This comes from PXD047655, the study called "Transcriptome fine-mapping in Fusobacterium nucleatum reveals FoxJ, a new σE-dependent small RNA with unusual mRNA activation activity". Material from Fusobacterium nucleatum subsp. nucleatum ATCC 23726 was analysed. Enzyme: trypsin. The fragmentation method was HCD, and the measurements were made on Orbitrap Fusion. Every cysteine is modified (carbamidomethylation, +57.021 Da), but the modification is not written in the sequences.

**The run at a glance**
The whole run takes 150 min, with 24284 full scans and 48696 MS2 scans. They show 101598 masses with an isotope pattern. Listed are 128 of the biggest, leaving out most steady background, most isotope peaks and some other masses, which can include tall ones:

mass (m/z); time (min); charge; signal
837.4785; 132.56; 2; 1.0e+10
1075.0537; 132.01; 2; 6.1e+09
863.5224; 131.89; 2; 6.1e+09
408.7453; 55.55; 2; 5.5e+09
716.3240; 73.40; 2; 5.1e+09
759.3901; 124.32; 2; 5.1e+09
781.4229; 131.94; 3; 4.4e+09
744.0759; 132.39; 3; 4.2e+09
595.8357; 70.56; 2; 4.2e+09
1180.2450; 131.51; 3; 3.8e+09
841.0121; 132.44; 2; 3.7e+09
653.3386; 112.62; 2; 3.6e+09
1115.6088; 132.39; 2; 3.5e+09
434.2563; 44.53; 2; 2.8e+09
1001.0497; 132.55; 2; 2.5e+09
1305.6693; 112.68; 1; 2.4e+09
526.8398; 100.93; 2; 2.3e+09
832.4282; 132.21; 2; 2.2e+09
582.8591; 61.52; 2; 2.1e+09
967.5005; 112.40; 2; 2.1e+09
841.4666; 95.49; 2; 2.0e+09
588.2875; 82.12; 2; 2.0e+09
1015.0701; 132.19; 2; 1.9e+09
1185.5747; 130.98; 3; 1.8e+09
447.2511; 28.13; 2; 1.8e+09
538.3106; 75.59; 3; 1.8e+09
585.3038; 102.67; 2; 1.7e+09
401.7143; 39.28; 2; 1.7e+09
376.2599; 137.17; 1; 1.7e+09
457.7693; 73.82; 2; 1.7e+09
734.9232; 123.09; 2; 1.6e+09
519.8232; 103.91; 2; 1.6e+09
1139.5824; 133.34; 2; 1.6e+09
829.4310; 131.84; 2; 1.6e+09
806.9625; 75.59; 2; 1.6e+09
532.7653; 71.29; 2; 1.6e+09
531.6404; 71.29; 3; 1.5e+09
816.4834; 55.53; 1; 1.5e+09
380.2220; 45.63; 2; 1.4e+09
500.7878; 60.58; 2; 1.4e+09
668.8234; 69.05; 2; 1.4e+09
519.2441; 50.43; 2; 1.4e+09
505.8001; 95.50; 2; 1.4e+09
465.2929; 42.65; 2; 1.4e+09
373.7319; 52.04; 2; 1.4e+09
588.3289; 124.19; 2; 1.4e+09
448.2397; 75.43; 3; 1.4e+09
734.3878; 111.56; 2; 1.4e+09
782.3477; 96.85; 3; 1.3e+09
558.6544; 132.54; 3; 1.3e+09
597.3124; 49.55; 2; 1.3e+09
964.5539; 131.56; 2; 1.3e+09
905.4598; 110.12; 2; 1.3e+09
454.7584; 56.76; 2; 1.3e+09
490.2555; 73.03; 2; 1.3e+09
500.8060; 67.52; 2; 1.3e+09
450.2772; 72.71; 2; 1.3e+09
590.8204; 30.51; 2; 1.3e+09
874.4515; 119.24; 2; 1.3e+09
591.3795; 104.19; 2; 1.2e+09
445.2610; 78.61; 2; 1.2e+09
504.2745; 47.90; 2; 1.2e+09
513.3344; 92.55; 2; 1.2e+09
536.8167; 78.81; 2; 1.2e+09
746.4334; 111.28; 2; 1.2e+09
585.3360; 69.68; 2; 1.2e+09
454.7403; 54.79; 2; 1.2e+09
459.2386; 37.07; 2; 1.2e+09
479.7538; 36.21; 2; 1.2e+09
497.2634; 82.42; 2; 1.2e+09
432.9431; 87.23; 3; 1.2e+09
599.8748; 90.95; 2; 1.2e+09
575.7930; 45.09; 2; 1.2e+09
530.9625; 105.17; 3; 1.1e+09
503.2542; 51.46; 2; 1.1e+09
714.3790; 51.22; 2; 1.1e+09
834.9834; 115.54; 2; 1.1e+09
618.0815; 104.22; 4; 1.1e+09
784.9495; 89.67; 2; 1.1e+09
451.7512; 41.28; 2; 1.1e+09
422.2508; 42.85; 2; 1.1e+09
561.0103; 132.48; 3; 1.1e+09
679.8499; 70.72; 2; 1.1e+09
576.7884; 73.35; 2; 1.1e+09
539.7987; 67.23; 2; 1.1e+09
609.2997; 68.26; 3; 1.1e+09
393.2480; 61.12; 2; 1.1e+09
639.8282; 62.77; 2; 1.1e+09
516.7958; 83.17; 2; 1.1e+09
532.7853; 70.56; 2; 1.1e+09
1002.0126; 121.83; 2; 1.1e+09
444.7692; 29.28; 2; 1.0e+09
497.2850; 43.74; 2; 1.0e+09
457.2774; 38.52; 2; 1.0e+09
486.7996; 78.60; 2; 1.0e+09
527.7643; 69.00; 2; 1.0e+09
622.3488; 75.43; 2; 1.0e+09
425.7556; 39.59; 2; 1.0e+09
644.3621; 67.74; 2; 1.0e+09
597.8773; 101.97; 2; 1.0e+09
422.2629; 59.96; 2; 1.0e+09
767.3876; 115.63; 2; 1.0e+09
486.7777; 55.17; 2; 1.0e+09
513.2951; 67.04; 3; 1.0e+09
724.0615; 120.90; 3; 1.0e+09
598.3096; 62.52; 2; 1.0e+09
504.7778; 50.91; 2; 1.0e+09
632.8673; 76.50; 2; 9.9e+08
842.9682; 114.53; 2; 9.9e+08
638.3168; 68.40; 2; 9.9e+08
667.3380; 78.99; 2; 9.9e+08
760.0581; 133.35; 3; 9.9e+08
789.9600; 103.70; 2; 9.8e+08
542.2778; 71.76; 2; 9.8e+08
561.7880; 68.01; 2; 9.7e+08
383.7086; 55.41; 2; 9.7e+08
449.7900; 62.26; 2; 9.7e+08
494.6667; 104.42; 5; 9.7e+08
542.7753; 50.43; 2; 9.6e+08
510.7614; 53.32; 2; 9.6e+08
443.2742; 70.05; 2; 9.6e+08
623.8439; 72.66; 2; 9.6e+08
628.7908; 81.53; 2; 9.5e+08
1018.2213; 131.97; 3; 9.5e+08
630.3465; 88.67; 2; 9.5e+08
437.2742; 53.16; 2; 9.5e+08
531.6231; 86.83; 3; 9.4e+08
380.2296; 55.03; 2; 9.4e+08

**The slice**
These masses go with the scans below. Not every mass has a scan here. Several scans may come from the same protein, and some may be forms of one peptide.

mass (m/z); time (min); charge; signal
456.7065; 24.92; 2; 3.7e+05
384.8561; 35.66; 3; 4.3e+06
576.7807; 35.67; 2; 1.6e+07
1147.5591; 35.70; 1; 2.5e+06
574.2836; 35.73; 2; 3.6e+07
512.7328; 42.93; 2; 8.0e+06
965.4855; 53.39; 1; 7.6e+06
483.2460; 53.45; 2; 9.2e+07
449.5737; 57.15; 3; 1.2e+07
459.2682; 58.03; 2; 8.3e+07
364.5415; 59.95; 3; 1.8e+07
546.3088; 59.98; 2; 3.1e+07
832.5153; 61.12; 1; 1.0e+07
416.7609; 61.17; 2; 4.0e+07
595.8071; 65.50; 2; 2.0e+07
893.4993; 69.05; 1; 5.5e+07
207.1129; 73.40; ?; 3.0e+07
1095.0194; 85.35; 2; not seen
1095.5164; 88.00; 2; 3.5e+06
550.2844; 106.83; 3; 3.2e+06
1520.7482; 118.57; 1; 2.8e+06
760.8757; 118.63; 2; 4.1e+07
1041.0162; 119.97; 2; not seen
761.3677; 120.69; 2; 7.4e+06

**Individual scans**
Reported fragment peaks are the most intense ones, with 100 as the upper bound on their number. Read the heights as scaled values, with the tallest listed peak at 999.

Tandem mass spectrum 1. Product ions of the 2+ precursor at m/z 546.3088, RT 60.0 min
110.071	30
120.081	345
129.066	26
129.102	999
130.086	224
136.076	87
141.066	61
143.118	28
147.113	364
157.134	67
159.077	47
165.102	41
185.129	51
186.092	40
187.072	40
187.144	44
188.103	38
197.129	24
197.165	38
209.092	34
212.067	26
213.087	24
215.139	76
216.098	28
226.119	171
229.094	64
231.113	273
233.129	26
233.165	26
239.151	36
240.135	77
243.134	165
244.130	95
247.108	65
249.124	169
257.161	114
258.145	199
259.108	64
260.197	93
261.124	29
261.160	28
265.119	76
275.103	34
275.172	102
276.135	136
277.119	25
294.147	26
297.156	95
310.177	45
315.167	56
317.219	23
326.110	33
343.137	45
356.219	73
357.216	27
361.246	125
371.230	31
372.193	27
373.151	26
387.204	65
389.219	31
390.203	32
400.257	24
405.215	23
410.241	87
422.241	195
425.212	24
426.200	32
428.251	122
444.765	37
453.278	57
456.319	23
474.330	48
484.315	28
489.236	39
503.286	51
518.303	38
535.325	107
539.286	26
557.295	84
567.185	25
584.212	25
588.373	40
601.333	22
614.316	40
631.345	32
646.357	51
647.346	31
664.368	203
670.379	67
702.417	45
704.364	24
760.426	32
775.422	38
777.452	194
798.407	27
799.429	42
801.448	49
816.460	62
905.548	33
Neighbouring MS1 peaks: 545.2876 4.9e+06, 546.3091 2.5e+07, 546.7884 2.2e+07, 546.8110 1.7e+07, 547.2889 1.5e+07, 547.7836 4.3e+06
Peak assignments:
147.113 → y1 +K
275.172 → y2 +Q
422.241 → y3 +F
535.325 → y4 +I
664.368 → y5 +E
777.452 → y6 +I
905.548 → y7 +K
453.278 → y7^2+
187.072 → b2 +AD
315.167 → b3 +K
428.251 → b4 +I
557.295 → b5 +E
670.379 → b6 +I
129.102 → y1-18
130.086 → y1-17
257.161 → y2-18
258.145 → y2-17
405.215 → y3-17
518.303 → y4-17
646.357 → y5-18
647.346 → y5-17
760.426 → y6-17
444.765 → y7-17^2+
297.156 → b3-18
410.241 → b4-18
539.286 → b5-18
159.077 → a2
400.257 → a4
356.219 → internal-IEI
357.216 → internal-DKI
371.230 → internal-KIE
372.193 → internal-EIF-18
389.219 → internal-IFQ
390.203 → internal-EIF
484.315 → internal-KIEI
503.286 → internal-IEIF
120.081 → imm(F)
Top hit: ADKIEIFQK, 0.99
From: a variant or close relative of Asparagine--tRNA ligase (asnS, Q8RH70)

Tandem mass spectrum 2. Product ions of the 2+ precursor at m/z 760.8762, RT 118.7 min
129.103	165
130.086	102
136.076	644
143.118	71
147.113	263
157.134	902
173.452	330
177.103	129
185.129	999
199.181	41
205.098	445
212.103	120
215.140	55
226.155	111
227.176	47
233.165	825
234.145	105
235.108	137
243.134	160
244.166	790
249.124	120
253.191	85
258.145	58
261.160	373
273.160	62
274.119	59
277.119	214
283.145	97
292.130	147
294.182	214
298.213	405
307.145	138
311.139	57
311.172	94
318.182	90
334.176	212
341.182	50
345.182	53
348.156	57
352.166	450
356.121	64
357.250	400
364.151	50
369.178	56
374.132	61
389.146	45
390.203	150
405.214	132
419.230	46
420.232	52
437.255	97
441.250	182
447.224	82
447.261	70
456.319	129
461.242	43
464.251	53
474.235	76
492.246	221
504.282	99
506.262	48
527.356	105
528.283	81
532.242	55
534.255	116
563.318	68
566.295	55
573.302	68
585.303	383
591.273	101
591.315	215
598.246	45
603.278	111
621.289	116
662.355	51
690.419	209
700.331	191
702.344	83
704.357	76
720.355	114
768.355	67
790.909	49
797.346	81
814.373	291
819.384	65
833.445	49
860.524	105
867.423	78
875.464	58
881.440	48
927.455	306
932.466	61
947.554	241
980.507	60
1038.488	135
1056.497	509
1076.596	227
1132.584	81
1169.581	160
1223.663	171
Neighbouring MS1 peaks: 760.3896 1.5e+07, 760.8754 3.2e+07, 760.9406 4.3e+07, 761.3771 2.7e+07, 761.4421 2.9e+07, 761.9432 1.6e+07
Peak assignments:
147.113 → y1 +K
294.182 → y2 +F
441.250 → y3 +F
528.283 → y4 +S
585.303 → y5 +G
700.331 → y6 +D
814.373 → y7 +N
927.455 → y8 +L
1056.497 → y9 +E
1169.581 → y10 +I
205.098 → b2 +FG
352.166 → b3 +F
129.103 → y1-18
130.086 → y1-17
797.346 → y7-17
1038.488 → y9-18
177.103 → a2
274.119 → internal-GSF-18
292.130 → internal-GSF
318.182 → internal-GFI
374.132 → internal-NDGS
390.203 → internal-FIE
447.224 → internal-GFIE
Top hit: FGFIELNDGSFFK, 0.99
From: Asparagine--tRNA ligase (asnS, Q8RH70)
Likely co-fragmented peptide: AILFESGIYAVLPK [z=2] - b2 185.129, y2 244.166, b3 298.213, y3 357.250, y4 456.319, y5 527.356, y6 690.419, y8 860.524, y9 947.554, y10 1076.596, y11 1223.663

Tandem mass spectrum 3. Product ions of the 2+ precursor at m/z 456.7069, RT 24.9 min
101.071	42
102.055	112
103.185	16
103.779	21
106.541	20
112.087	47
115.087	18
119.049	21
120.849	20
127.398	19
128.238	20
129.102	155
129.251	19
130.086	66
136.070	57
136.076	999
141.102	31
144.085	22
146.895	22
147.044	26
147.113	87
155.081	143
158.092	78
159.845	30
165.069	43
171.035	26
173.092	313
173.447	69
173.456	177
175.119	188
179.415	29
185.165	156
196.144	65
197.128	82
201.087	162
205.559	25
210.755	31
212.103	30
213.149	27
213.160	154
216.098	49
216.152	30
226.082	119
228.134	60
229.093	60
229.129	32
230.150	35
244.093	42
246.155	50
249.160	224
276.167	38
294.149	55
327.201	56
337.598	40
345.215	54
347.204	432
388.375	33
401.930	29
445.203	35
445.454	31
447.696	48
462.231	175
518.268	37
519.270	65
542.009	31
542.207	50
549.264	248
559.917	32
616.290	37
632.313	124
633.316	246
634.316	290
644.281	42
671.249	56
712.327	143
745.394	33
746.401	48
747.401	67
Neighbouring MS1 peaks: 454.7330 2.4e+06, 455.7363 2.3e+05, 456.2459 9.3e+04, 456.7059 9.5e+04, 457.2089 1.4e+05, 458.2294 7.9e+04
Peak assignments:
175.119 → y1 +R
246.155 → y2 +A
347.204 → y3 +T
462.231 → y4 +N(deam)
549.264 → y5 +S
712.327 → y6 +Y
201.087 → b2 +AE
158.092 → y1-17
229.129 → y2-17
445.203 → y4-17
173.092 → a2
102.055 → imm(E)
112.087 → imm(R-17)
136.076 → imm(Y)
Top hit: AEYSN(deam)TAR, 0.99
From: Asparagine--tRNA ligase (asnS, Q8RH70)

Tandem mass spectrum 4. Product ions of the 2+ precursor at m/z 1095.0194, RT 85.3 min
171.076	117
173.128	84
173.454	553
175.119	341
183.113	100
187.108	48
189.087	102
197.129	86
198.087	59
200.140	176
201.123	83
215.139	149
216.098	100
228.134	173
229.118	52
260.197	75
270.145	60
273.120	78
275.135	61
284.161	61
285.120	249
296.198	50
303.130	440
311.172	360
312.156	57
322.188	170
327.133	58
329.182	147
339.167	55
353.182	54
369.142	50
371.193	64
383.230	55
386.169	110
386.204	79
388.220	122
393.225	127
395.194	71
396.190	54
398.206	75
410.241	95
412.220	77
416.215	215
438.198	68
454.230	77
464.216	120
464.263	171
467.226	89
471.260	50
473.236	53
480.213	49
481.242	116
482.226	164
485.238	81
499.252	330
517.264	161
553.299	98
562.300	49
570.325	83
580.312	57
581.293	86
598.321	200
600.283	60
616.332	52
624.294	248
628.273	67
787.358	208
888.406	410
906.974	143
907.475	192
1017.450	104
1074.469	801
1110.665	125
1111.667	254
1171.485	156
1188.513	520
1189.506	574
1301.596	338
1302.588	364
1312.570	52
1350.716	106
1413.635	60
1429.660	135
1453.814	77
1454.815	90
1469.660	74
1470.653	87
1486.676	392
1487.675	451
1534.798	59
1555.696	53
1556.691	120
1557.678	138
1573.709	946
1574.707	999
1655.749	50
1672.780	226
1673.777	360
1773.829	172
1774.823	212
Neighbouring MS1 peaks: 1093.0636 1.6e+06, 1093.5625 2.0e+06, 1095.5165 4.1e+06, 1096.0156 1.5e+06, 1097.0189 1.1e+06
Peak assignments:
175.119 → y1 +R
322.188 → y2 +F
393.225 → y3 +A
464.263 → y4 +A
624.294 → y5 +C
787.358 → y6 +Y
888.406 → y7 +T
1017.450 → y8 +E
1074.469 → y9 +G
1188.513 → y10 +N
1301.596 → y11 +L
1429.660 → y12 +Q
1486.676 → y13 +G
1573.709 → y14 +S
1672.780 → y15 +V
1773.829 → y16 +T
189.087 → b2 +ST
303.130 → b3 +N
416.215 → b4 +L
517.264 → b5 +T
616.332 → b6 +V
1171.485 → y10-17
1469.660 → y13-17
1555.696 → y14-18
1556.691 → y14-17
1655.749 → y15-17
171.076 → b2-18
285.120 → b3-18
398.206 → b4-18
499.252 → b5-18
598.321 → b6-18
275.135 → a3
388.220 → a4
173.128 → internal-TV-28
183.113 → internal-TV-18
187.108 → internal-VS
197.129 → internal-LT-18
198.087 → internal-TN-18
200.140 → internal-NL-28
201.123 → internal-TV
215.139 → internal-LT
216.098 → internal-TN
228.134 → internal-NL
273.120 → internal-SGQ
311.172 → internal-TNL-18
329.182 → internal-TNL
386.204 → internal-SGQL
1189.506 → y10 isotope
1302.588 → y11 isotope
1470.653 → y13-17 isotope
1487.675 → y13 isotope
1574.707 → y14 isotope
1673.777 → y15 isotope
1774.823 → y16 isotope
Top hit: STNLTVSGQLNGETYCAAFR, 0.99
From: a variant or close relative of Asparagine--tRNA ligase (asnS, Q8RH70)

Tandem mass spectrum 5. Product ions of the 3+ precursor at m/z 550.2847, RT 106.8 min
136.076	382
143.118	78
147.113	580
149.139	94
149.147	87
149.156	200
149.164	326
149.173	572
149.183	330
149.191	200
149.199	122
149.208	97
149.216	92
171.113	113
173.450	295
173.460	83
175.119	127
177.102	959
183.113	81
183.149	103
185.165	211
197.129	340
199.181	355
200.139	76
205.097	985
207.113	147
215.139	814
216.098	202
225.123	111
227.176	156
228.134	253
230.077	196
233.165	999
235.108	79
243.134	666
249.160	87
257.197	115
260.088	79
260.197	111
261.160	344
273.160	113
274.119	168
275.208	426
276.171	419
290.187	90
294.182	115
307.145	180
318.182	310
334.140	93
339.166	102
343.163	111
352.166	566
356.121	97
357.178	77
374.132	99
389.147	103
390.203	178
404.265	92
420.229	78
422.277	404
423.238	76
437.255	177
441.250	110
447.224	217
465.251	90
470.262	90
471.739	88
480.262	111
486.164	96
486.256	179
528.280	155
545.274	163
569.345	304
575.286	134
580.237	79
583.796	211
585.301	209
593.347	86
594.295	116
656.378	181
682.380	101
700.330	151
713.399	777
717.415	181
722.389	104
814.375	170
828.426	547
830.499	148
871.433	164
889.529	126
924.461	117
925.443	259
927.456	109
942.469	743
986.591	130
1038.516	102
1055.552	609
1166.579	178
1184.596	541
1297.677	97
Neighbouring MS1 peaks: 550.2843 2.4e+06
Peak assignments: none made
Top hit: no peptide assigned

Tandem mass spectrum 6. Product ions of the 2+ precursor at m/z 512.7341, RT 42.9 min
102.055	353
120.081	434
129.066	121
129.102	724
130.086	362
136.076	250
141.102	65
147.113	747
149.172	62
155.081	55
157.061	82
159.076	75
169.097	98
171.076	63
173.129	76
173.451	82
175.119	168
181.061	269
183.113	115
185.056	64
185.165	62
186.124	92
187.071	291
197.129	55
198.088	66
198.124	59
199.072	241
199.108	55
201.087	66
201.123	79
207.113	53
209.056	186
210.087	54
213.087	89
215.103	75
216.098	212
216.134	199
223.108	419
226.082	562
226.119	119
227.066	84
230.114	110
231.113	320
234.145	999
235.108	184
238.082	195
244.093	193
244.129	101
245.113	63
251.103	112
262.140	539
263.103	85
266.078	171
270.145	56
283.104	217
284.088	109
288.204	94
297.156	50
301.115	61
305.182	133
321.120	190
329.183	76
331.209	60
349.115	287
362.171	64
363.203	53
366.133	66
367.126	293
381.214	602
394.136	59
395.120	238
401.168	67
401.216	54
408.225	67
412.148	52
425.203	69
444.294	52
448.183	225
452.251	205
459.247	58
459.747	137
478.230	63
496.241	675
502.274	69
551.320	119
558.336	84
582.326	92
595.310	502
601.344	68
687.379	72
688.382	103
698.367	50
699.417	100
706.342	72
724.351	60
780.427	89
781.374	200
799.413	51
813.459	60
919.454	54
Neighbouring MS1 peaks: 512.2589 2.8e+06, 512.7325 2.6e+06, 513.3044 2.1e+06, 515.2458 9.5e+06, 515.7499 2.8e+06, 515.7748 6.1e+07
Peak assignments:
147.113 → y1 +K
234.145 → y2 +S
381.214 → y3 +F
496.241 → y4 +D
595.310 → y5 +V
724.351 → y6 +E
781.374 → y7 +G
244.093 → b2 +EN
301.115 → b3 +G
129.102 → y1-18
130.086 → y1-17
216.134 → y2-18
363.203 → y3-18
478.230 → y4-18
706.342 → y6-18
226.082 → b2-18
227.066 → b2-17
283.104 → b3-18
284.088 → b3-17
412.148 → b4-18
102.055 → a1
216.098 → a2
159.076 → internal-GE-28
187.071 → internal-GE
207.113 → internal-FS-28
215.103 → internal-VD
235.108 → internal-FS
263.103 → internal-DF
362.171 → internal-VDF
401.168 → internal-GEVD
120.081 → imm(F)
Top hit: ENGEVDFSK, 0.99
From: Asparagine--tRNA ligase (asnS, Q8RH70)

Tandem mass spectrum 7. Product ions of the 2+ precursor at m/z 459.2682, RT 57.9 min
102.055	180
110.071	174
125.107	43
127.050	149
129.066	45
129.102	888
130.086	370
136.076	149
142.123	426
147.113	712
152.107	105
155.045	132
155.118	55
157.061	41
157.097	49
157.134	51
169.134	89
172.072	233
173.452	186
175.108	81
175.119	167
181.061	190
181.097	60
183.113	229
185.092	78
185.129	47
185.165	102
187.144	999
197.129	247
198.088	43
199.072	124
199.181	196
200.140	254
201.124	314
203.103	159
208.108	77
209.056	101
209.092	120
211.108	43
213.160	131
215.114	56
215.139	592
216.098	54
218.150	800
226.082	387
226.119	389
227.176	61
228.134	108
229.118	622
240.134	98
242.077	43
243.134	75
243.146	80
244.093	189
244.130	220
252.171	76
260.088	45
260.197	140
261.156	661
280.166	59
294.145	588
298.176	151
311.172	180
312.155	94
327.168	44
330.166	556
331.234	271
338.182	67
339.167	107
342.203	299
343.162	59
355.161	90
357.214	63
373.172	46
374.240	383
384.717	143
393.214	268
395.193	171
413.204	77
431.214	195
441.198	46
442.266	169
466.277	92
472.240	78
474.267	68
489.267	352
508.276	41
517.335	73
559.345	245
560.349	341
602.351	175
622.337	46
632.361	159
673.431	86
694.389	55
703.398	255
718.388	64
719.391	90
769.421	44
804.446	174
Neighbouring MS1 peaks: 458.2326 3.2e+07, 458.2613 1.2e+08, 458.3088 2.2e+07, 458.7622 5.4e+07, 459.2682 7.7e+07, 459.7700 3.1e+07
Peak assignments:
147.113 → y1 +K
261.156 → y2 +N
374.240 → y3 +L
489.267 → y4 +D
602.351 → y5 +L
703.398 → y6 +T
804.446 → y7 +T
215.139 → b2 +IT
129.102 → y1-18
130.086 → y1-17
243.146 → y2-18
244.130 → y2-17
357.214 → y3-17
472.240 → y4-17
197.129 → b2-18
298.176 → b3-18
187.144 → a2
312.155 → internal-TLD-18
330.166 → internal-TLD
342.203 → internal-LDL
343.162 → internal-DLN
431.214 → internal-TTLD
Top hit: ITTLDLNK, 0.99
From: Asparagine--tRNA ligase (asnS, Q8RH70)

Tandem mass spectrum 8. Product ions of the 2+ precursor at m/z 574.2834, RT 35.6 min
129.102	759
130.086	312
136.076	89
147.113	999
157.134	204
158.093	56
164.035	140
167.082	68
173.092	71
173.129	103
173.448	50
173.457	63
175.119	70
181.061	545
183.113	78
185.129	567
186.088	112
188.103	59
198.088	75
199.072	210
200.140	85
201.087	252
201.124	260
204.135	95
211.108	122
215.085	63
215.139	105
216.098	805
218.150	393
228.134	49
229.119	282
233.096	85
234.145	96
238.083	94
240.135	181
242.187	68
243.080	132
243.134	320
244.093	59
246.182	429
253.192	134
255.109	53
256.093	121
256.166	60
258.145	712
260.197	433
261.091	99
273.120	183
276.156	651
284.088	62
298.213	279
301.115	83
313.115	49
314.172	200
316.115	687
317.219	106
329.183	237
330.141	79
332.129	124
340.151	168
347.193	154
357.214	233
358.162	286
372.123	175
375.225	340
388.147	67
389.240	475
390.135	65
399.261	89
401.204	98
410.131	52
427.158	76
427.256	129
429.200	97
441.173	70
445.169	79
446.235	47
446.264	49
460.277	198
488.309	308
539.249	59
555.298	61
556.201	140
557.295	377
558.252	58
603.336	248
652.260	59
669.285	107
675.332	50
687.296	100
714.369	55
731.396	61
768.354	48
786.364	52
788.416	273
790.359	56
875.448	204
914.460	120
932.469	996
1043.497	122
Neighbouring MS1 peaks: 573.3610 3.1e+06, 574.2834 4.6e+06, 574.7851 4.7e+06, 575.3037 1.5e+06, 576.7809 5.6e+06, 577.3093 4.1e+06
Peak assignments:
147.113 → y1 +K
246.182 → y2 +V
375.225 → y3 +E
488.309 → y4 +L
603.336 → y5 +D
731.396 → y6 +Q
788.416 → y7 +G
875.448 → y8 +S
932.469 → y9 +G
216.098 → b2 +SQ
273.120 → b3 +G
129.102 → y1-18
130.086 → y1-17
357.214 → y3-18
714.369 → y6-17
914.460 → y9-18
1043.497 → y10-17
198.088 → b2-18
199.072 → b2-17
255.109 → b3-18
256.093 → b3-17
188.103 → a2
301.115 → internal-GQD
330.141 → internal-QGSG
340.151 → internal-DLE-18
358.162 → internal-DLE
388.147 → internal-SGQD
Top hit: SQGSGQDLEVK, 0.99
From: a variant or close relative of Asparagine--tRNA ligase (asnS, Q8RH70)

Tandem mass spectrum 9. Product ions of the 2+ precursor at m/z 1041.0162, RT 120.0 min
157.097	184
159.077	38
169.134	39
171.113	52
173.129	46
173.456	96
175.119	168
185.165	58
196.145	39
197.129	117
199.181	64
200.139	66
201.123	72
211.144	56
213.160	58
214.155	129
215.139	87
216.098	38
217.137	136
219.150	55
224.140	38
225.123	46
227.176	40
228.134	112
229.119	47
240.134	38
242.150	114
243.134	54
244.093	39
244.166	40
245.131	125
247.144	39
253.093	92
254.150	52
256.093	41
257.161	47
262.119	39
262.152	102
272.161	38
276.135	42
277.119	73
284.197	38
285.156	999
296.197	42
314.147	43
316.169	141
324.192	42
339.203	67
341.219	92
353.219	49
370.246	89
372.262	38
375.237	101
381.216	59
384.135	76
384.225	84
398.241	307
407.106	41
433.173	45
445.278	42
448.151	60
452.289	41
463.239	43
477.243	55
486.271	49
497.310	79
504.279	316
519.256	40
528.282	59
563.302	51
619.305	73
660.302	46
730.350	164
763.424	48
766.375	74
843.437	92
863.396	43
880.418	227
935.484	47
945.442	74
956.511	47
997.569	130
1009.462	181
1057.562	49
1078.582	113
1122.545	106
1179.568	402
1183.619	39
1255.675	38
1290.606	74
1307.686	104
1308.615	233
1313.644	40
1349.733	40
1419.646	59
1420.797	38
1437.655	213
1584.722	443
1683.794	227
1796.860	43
Peak assignments:
175.119 → y1 +R
262.152 → y2 +S
375.237 → y3 +I
504.279 → y4 +E
619.305 → y5 +D
766.375 → y6 +F
880.418 → y7 +N
1009.462 → y8 +E
1122.545 → y9 +L
1179.568 → y10 +G
1308.615 → y11 +E
1437.655 → y12 +E
1584.722 → y13 +F
1683.794 → y14 +V
1796.860 → y15 +I
157.097 → b2 +GV
285.156 → b3 +Q
398.241 → b4 +I
497.310 → b5 +V
486.271 → y4-18
863.396 → y7-17
1290.606 → y11-18
1419.646 → y12-18
381.216 → b4-17
257.161 → a3
370.246 → a4
171.113 → internal-GL
173.129 → internal-IS-28
185.165 → internal-IV-28
200.139 → internal-VQ-28
201.123 → internal-IS
213.160 → internal-IV
214.155 → internal-QI-28
215.139 → internal-LE-28
216.098 → internal-EN-28
219.150 → internal-VF-28
225.123 → internal-LE-18
228.134 → internal-VQ
242.150 → internal-QI
243.134 → internal-LE
244.093 → internal-EN
247.144 → internal-VF
262.119 → internal-NF
277.119 → internal-FE
341.219 → internal-VQI
Top hit: GVQIVFEEGLENFDEISR, 0.99
From: a variant or close relative of Asparagine--tRNA ligase (asnS, Q8RH70)

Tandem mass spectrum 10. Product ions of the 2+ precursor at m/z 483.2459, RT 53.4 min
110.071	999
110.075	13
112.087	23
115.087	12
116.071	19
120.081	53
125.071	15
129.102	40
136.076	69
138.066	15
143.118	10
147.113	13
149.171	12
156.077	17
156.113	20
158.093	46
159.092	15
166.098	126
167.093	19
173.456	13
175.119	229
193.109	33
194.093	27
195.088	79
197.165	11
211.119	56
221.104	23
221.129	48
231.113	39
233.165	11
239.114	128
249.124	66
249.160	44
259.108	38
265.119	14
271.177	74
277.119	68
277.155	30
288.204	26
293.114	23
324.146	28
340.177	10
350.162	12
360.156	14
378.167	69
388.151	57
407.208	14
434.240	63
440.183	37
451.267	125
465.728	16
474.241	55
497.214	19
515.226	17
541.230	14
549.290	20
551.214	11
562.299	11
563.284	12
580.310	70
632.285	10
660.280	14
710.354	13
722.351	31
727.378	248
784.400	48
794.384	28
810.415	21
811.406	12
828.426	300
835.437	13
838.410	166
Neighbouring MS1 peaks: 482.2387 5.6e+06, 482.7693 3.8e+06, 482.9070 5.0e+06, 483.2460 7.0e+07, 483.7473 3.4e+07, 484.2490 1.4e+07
Peak assignments:
175.119 → y1 +R
288.204 → y2 +L
451.267 → y3 +Y
580.310 → y4 +E
727.378 → y5 +F
828.426 → y6 +T
239.114 → b2 +HT
515.226 → b4 +FE
158.093 → y1-17
271.177 → y2-17
434.240 → y3-17
562.299 → y4-18
563.284 → y4-17
710.354 → y5-17
810.415 → y6-18
811.406 → y6-17
221.104 → b2-18
497.214 → b4-18
660.280 → b5-18
211.119 → a2
474.241 → precursor-18^2+
221.129 → internal-TF-28
231.113 → internal-TF-18
249.124 → internal-TF
249.160 → internal-YL-28
259.108 → internal-FE-18
265.119 → internal-EY-28
277.119 → internal-FE
277.155 → internal-YL
293.114 → internal-EY
360.156 → internal-TFE-18
378.167 → internal-TFE
440.183 → internal-FEY
541.230 → internal-TFEY
110.071 → imm(H)
112.087 → imm(R-17)
120.081 → imm(F)
136.076 → imm(Y)
Top hit: HTFEYLR, 0.99
From: Asparagine--tRNA ligase (asnS, Q8RH70)

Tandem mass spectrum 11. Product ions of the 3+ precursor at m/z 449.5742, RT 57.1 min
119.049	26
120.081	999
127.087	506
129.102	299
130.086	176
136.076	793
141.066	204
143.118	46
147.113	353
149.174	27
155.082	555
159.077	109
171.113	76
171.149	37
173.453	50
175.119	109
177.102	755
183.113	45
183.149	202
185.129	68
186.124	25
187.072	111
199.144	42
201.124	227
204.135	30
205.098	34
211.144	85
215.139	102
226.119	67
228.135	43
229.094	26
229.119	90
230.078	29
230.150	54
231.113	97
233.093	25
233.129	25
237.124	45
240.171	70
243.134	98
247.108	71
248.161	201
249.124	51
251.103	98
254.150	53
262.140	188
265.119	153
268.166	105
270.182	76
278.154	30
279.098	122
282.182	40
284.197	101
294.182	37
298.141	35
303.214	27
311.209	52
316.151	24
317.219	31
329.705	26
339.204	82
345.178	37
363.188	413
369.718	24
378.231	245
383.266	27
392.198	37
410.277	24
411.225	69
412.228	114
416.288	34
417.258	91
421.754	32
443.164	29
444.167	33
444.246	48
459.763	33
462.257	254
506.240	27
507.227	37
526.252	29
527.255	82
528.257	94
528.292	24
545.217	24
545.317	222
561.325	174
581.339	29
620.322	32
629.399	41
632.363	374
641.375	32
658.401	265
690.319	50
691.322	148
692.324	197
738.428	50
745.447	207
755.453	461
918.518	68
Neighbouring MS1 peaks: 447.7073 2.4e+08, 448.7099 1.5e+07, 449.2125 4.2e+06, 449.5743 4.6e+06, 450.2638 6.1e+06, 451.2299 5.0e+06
Peak assignments:
175.119 → y1 +R
303.214 → y2 +K
417.258 → y3 +N
545.317 → y4 +Q
658.401 → y5 +L
329.705 → y5^2+
755.453 → y6 +P
378.231 → y6^2+
918.518 → y7 +Y
459.763 → y7^2+
187.072 → b2 +AD
528.292 → y4-17
641.375 → y5-17
738.428 → y6-17
369.718 → y6-17^2+
159.077 → a2
581.339 → internal-PLQNK
136.076 → imm(Y)
Top hit: ADLEYPLQNKR, 0.99
From: Asparagine--tRNA ligase (asnS, Q8RH70)
Likely co-fragmented peptide: GPLAVVTDK [z=2] - y1 147.113, b2 155.082, y2 262.140, b3 268.166, b4 339.204, y3 363.188, y4 462.257, y5 561.325, y6 632.363, y7 745.447

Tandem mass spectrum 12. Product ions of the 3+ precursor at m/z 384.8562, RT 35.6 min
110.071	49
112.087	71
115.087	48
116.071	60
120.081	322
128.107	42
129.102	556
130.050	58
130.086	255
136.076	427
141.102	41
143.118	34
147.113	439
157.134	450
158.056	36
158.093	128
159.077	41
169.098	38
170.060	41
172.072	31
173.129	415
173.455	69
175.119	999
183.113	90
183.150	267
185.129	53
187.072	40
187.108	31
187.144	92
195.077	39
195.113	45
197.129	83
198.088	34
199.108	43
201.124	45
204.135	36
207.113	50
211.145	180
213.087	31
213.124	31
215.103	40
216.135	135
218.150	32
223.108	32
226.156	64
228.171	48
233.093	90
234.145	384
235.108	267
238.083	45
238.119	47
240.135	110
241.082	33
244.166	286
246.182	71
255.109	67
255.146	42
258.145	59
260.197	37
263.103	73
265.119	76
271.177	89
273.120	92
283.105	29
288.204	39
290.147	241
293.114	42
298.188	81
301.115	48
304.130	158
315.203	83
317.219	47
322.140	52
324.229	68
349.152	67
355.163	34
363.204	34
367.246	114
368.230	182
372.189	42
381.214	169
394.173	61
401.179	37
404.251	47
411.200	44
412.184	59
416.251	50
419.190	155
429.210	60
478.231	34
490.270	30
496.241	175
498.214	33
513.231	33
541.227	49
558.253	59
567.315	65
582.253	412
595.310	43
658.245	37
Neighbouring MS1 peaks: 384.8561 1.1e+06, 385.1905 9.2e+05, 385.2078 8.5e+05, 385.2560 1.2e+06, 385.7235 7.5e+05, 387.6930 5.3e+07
Relative to scan 6, the neutral mass is about 128.09 Da heavier. The peaks in common include scan 6's y1, y2, y3, y4 and y5. Moved by the same mass: that scan's b2 to 372.189 (b3 here), b3 to 429.210 (b4 here).
Peak assignments:
147.113 → y1 +K
234.145 → y2 +S
381.214 → y3 +F
496.241 → y4 +D
595.310 → y5 +V
258.145 → b2 +KE
372.189 → b3 +N
429.210 → b4 +G
558.253 → b5 +E
129.102 → y1-18
130.086 → y1-17
216.135 → y2-18
363.204 → y3-18
478.231 → y4-18
240.135 → b2-18
355.163 → b3-17
411.200 → b4-18
412.184 → b4-17
541.227 → b5-17
283.105 → internal-ENG-18
301.115 → internal-ENG
120.081 → imm(F)
Top hit: KENGEVDFSK, 0.99
From: Asparagine--tRNA ligase (asnS, Q8RH70)

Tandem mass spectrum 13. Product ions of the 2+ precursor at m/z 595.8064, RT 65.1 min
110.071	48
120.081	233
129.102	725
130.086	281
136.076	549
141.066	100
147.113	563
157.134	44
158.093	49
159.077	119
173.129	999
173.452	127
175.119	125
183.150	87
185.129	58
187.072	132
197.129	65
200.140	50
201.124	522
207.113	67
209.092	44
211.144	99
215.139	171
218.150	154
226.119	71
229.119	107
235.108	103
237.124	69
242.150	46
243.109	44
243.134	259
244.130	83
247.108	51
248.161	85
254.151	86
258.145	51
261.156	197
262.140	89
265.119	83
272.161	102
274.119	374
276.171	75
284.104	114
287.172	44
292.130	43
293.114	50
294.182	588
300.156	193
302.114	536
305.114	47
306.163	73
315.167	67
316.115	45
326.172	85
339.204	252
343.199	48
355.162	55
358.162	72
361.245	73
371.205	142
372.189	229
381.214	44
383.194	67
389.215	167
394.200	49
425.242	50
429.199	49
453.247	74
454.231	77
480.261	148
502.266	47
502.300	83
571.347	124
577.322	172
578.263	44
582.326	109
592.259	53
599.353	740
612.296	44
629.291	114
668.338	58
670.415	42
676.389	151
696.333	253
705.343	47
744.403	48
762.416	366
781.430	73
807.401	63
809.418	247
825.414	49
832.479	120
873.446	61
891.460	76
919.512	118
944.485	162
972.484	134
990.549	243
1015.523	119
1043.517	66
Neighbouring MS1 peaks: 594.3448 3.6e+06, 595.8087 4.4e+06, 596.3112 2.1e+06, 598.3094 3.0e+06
Relative to scan 11, this peptide measures about 156.10 Da lighter. Shared peaks include scan 11's b2. Shifted by that mass: that scan's y2 to 147.113 (y1 here), y3 to 261.156 (y2 here), y4 to 389.215 (y3 here), y5 to 502.300 (y4 here), y6 to 599.353 (y5 here).
Peak assignments:
147.113 → y1 +K
261.156 → y2 +N
389.215 → y3 +Q
502.300 → y4 +L
599.353 → y5 +P
762.416 → y6 +Y
891.460 → y7 +E
187.072 → b2 +AD
300.156 → b3 +L
429.199 → b4 +E
592.259 → b5 +Y
129.102 → y1-18
130.086 → y1-17
244.130 → y2-17
371.205 → y3-18
372.189 → y3-17
582.326 → y5-17
873.446 → y7-18
159.077 → a2
272.161 → a3
339.204 → internal-PLQ
358.162 → internal-DLE
453.247 → internal-PLQN
502.266 → internal-YPLQ
136.076 → imm(Y)
Top hit: ADLEYPLQNK, 0.99
From: Asparagine--tRNA ligase (asnS, Q8RH70)
Likely co-fragmented peptide: TVASGVVSEITK [z=2] - b2 201.124, y2 248.161, y3 361.245, y5 577.322, y6 676.389, y8 832.479, y9 919.512, y10 990.549

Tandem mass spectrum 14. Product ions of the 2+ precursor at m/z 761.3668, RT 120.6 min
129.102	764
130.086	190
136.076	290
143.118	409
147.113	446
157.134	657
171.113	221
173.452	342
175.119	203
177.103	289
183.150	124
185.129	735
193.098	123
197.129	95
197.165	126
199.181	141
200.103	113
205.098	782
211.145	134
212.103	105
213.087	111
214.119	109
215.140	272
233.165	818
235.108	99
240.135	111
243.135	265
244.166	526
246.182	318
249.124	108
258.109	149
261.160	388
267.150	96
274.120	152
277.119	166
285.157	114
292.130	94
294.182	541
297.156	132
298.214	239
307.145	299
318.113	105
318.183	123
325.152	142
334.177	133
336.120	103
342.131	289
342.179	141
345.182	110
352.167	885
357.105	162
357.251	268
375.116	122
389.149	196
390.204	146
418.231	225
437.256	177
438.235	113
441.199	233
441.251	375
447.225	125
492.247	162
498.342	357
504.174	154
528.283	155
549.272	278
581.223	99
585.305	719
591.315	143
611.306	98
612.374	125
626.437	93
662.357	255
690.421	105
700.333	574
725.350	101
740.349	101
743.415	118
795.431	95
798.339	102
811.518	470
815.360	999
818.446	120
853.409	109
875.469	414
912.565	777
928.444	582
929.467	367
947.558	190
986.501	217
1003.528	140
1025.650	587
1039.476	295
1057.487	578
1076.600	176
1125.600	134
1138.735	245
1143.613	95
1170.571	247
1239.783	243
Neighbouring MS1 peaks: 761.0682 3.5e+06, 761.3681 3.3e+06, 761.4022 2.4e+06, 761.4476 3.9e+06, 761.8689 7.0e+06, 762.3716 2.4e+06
Compared with scan 2, this peptide measures about 0.98 Da heavier. Shared peaks include that scan's b2, b3, y1, y2, y3, y4, y5 and y6. Moved by the same mass: that scan's y7 to 815.360, y8 to 928.444, y9 to 1057.487, y10 to 1170.571.
Peak assignments:
147.113 → y1 +K
294.182 → y2 +F
441.251 → y3 +F
528.283 → y4 +S
585.305 → y5 +G
700.333 → y6 +D
815.360 → y7 +N(deam)
928.444 → y8 +L
1057.487 → y9 +E
1170.571 → y10 +I
205.098 → b2 +FG
352.167 → b3 +F
129.102 → y1-18
130.086 → y1-17
798.339 → y7-17
1039.476 → y9-18
177.103 → a2
274.120 → internal-GSF-18
292.130 → internal-GSF
318.183 → internal-GFI
375.116 → internal-N(deam)DGS
390.204 → internal-FIE
447.225 → internal-GFIE
Top hit: FGFIELN(deam)DGSFFK, 0.99
From: Asparagine--tRNA ligase (asnS, Q8RH70)

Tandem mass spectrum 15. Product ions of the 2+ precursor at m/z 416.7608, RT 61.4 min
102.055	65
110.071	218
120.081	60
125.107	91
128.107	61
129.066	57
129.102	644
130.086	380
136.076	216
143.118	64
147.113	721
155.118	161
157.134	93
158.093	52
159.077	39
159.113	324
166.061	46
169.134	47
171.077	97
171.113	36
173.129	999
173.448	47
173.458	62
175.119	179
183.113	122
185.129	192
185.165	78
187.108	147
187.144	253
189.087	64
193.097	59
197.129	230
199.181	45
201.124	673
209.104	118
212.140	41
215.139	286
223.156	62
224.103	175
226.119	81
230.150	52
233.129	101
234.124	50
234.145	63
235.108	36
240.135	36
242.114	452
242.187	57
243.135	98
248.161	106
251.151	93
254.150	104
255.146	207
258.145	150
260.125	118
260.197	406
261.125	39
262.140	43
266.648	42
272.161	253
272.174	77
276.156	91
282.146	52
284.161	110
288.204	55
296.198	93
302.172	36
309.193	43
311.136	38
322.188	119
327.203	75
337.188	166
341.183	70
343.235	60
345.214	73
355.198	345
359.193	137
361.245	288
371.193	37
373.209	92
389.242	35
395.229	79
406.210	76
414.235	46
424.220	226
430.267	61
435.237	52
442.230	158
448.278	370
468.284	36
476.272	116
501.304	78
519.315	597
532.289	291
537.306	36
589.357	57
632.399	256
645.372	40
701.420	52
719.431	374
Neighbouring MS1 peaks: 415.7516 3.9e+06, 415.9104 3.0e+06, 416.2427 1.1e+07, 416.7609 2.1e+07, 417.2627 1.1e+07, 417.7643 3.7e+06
Peak assignments:
147.113 → y1 +K
260.197 → y2 +I
361.245 → y3 +T
448.278 → y4 +S
519.315 → y5 +A
632.399 → y6 +I
719.431 → y7 +S
201.124 → b2 +LS
129.102 → y1-18
130.086 → y1-17
242.187 → y2-18
343.235 → y3-18
430.267 → y4-18
501.304 → y5-18
701.420 → y7-18
183.113 → b2-18
296.198 → b3-18
173.129 → a2
242.114 → internal-AST-18
254.150 → internal-SIA-18
260.125 → internal-AST
272.161 → internal-SIA
284.161 → internal-STI-18
302.172 → internal-STI
359.193 → internal-SIAS
373.209 → internal-IAST
Top hit: LSIASTIK, 0.99
From: Asparagine--tRNA ligase (asnS, Q8RH70)

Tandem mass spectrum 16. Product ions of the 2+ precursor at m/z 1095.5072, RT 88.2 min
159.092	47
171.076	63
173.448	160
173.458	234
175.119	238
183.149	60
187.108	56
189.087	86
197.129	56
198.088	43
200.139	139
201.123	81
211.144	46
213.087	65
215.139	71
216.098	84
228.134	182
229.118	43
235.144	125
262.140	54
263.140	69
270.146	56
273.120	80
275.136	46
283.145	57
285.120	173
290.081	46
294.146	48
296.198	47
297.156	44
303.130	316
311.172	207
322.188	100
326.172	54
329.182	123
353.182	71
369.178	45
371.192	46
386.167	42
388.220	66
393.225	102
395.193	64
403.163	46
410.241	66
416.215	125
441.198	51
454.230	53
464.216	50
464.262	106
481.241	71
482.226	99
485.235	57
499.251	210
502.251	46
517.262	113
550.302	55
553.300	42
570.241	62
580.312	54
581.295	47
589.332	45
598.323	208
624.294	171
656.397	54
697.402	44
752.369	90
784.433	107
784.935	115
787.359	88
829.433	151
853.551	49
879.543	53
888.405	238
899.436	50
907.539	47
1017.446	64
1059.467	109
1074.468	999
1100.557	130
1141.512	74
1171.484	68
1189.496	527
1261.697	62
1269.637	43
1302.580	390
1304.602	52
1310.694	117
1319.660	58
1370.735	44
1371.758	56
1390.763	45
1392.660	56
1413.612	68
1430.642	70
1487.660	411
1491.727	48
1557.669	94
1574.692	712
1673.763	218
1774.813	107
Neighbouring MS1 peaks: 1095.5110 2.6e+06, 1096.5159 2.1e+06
Relative to scan 4, the neutral mass is about 0.98 Da heavier. The peaks in common include scan 4's y2, y3, y4, y5, y6, y7, y8 and y9. Moved by the same mass: scan 4's y10 to 1189.496, y11 to 1302.580, y12 to 1430.642, y13 to 1487.660, y14 to 1574.692.
Peak assignments:
175.119 → y1 +R
322.188 → y2 +F
393.225 → y3 +A
464.262 → y4 +A
624.294 → y5 +C
787.359 → y6 +Y
888.405 → y7 +T
1017.446 → y8 +E
1074.468 → y9 +G
1189.496 → y10 +N(deam)
1302.580 → y11 +L
1430.642 → y12 +Q
1487.660 → y13 +G
1574.692 → y14 +S
1673.763 → y15 +V
1774.813 → y16 +T
189.087 → b2 +ST
303.130 → b3 +N
416.215 → b4 +L
517.262 → b5 +T
1171.484 → y10-18
1413.612 → y12-17
1557.669 → y14-17
171.076 → b2-18
285.120 → b3-18
499.251 → b5-18
598.323 → b6-18
275.136 → a3
388.220 → a4
187.108 → internal-VS
197.129 → internal-LT-18
198.088 → internal-TN-18
200.139 → internal-NL-28
201.123 → internal-TV
215.139 → internal-LT
216.098 → internal-TN
228.134 → internal-NL
229.118 → internal-LN(deam)
273.120 → internal-SGQ
311.172 → internal-TNL-18
329.182 → internal-TNL
Top hit: STNLTVSGQLN(deam)GETYCAAFR, 0.99
From: a variant or close relative of Asparagine--tRNA ligase (asnS, Q8RH70)

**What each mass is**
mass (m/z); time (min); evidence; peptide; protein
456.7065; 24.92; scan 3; AEYSN(deam)TAR; asnS
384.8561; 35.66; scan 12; KENGEVDFSK; asnS
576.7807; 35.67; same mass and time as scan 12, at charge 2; KENGEVDFSK; asnS
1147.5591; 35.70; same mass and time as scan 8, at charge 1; SQGSGQDLEVK; a variant or close relative of asnS
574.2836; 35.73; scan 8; SQGSGQDLEVK; a variant or close relative of asnS
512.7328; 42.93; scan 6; ENGEVDFSK; asnS
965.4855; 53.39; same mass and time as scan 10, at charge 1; HTFEYLR; asnS
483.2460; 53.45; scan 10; HTFEYLR; asnS
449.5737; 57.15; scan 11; ADLEYPLQNKR; asnS
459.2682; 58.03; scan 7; ITTLDLNK; asnS
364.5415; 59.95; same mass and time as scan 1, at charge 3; ADKIEIFQK; a variant or close relative of asnS
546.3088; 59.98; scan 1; ADKIEIFQK; a variant or close relative of asnS
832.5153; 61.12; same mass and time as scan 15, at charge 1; LSIASTIK; asnS
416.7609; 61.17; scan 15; LSIASTIK; asnS
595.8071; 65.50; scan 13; ADLEYPLQNK; asnS
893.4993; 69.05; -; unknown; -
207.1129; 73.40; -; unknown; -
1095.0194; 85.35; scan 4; STNLTVSGQLNGETYCAAFR; a variant or close relative of asnS
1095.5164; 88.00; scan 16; STNLTVSGQLN(deam)GETYCAAFR; a variant or close relative of asnS
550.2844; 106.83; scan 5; unknown; -
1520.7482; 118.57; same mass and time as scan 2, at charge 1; FGFIELNDGSFFK; asnS
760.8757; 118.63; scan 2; FGFIELNDGSFFK; asnS
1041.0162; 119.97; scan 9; GVQIVFEEGLENFDEISR; a variant or close relative of asnS
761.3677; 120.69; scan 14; FGFIELN(deam)DGSFFK; asnS

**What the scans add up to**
- Scans 1, 2, 3, 4, 6, 7, 8, 9, 10, 11, 12, 13, 14, 15 and 16: 13 peptides of Asparagine--tRNA ligase (asnS, Q8RH70) or of its close relatives.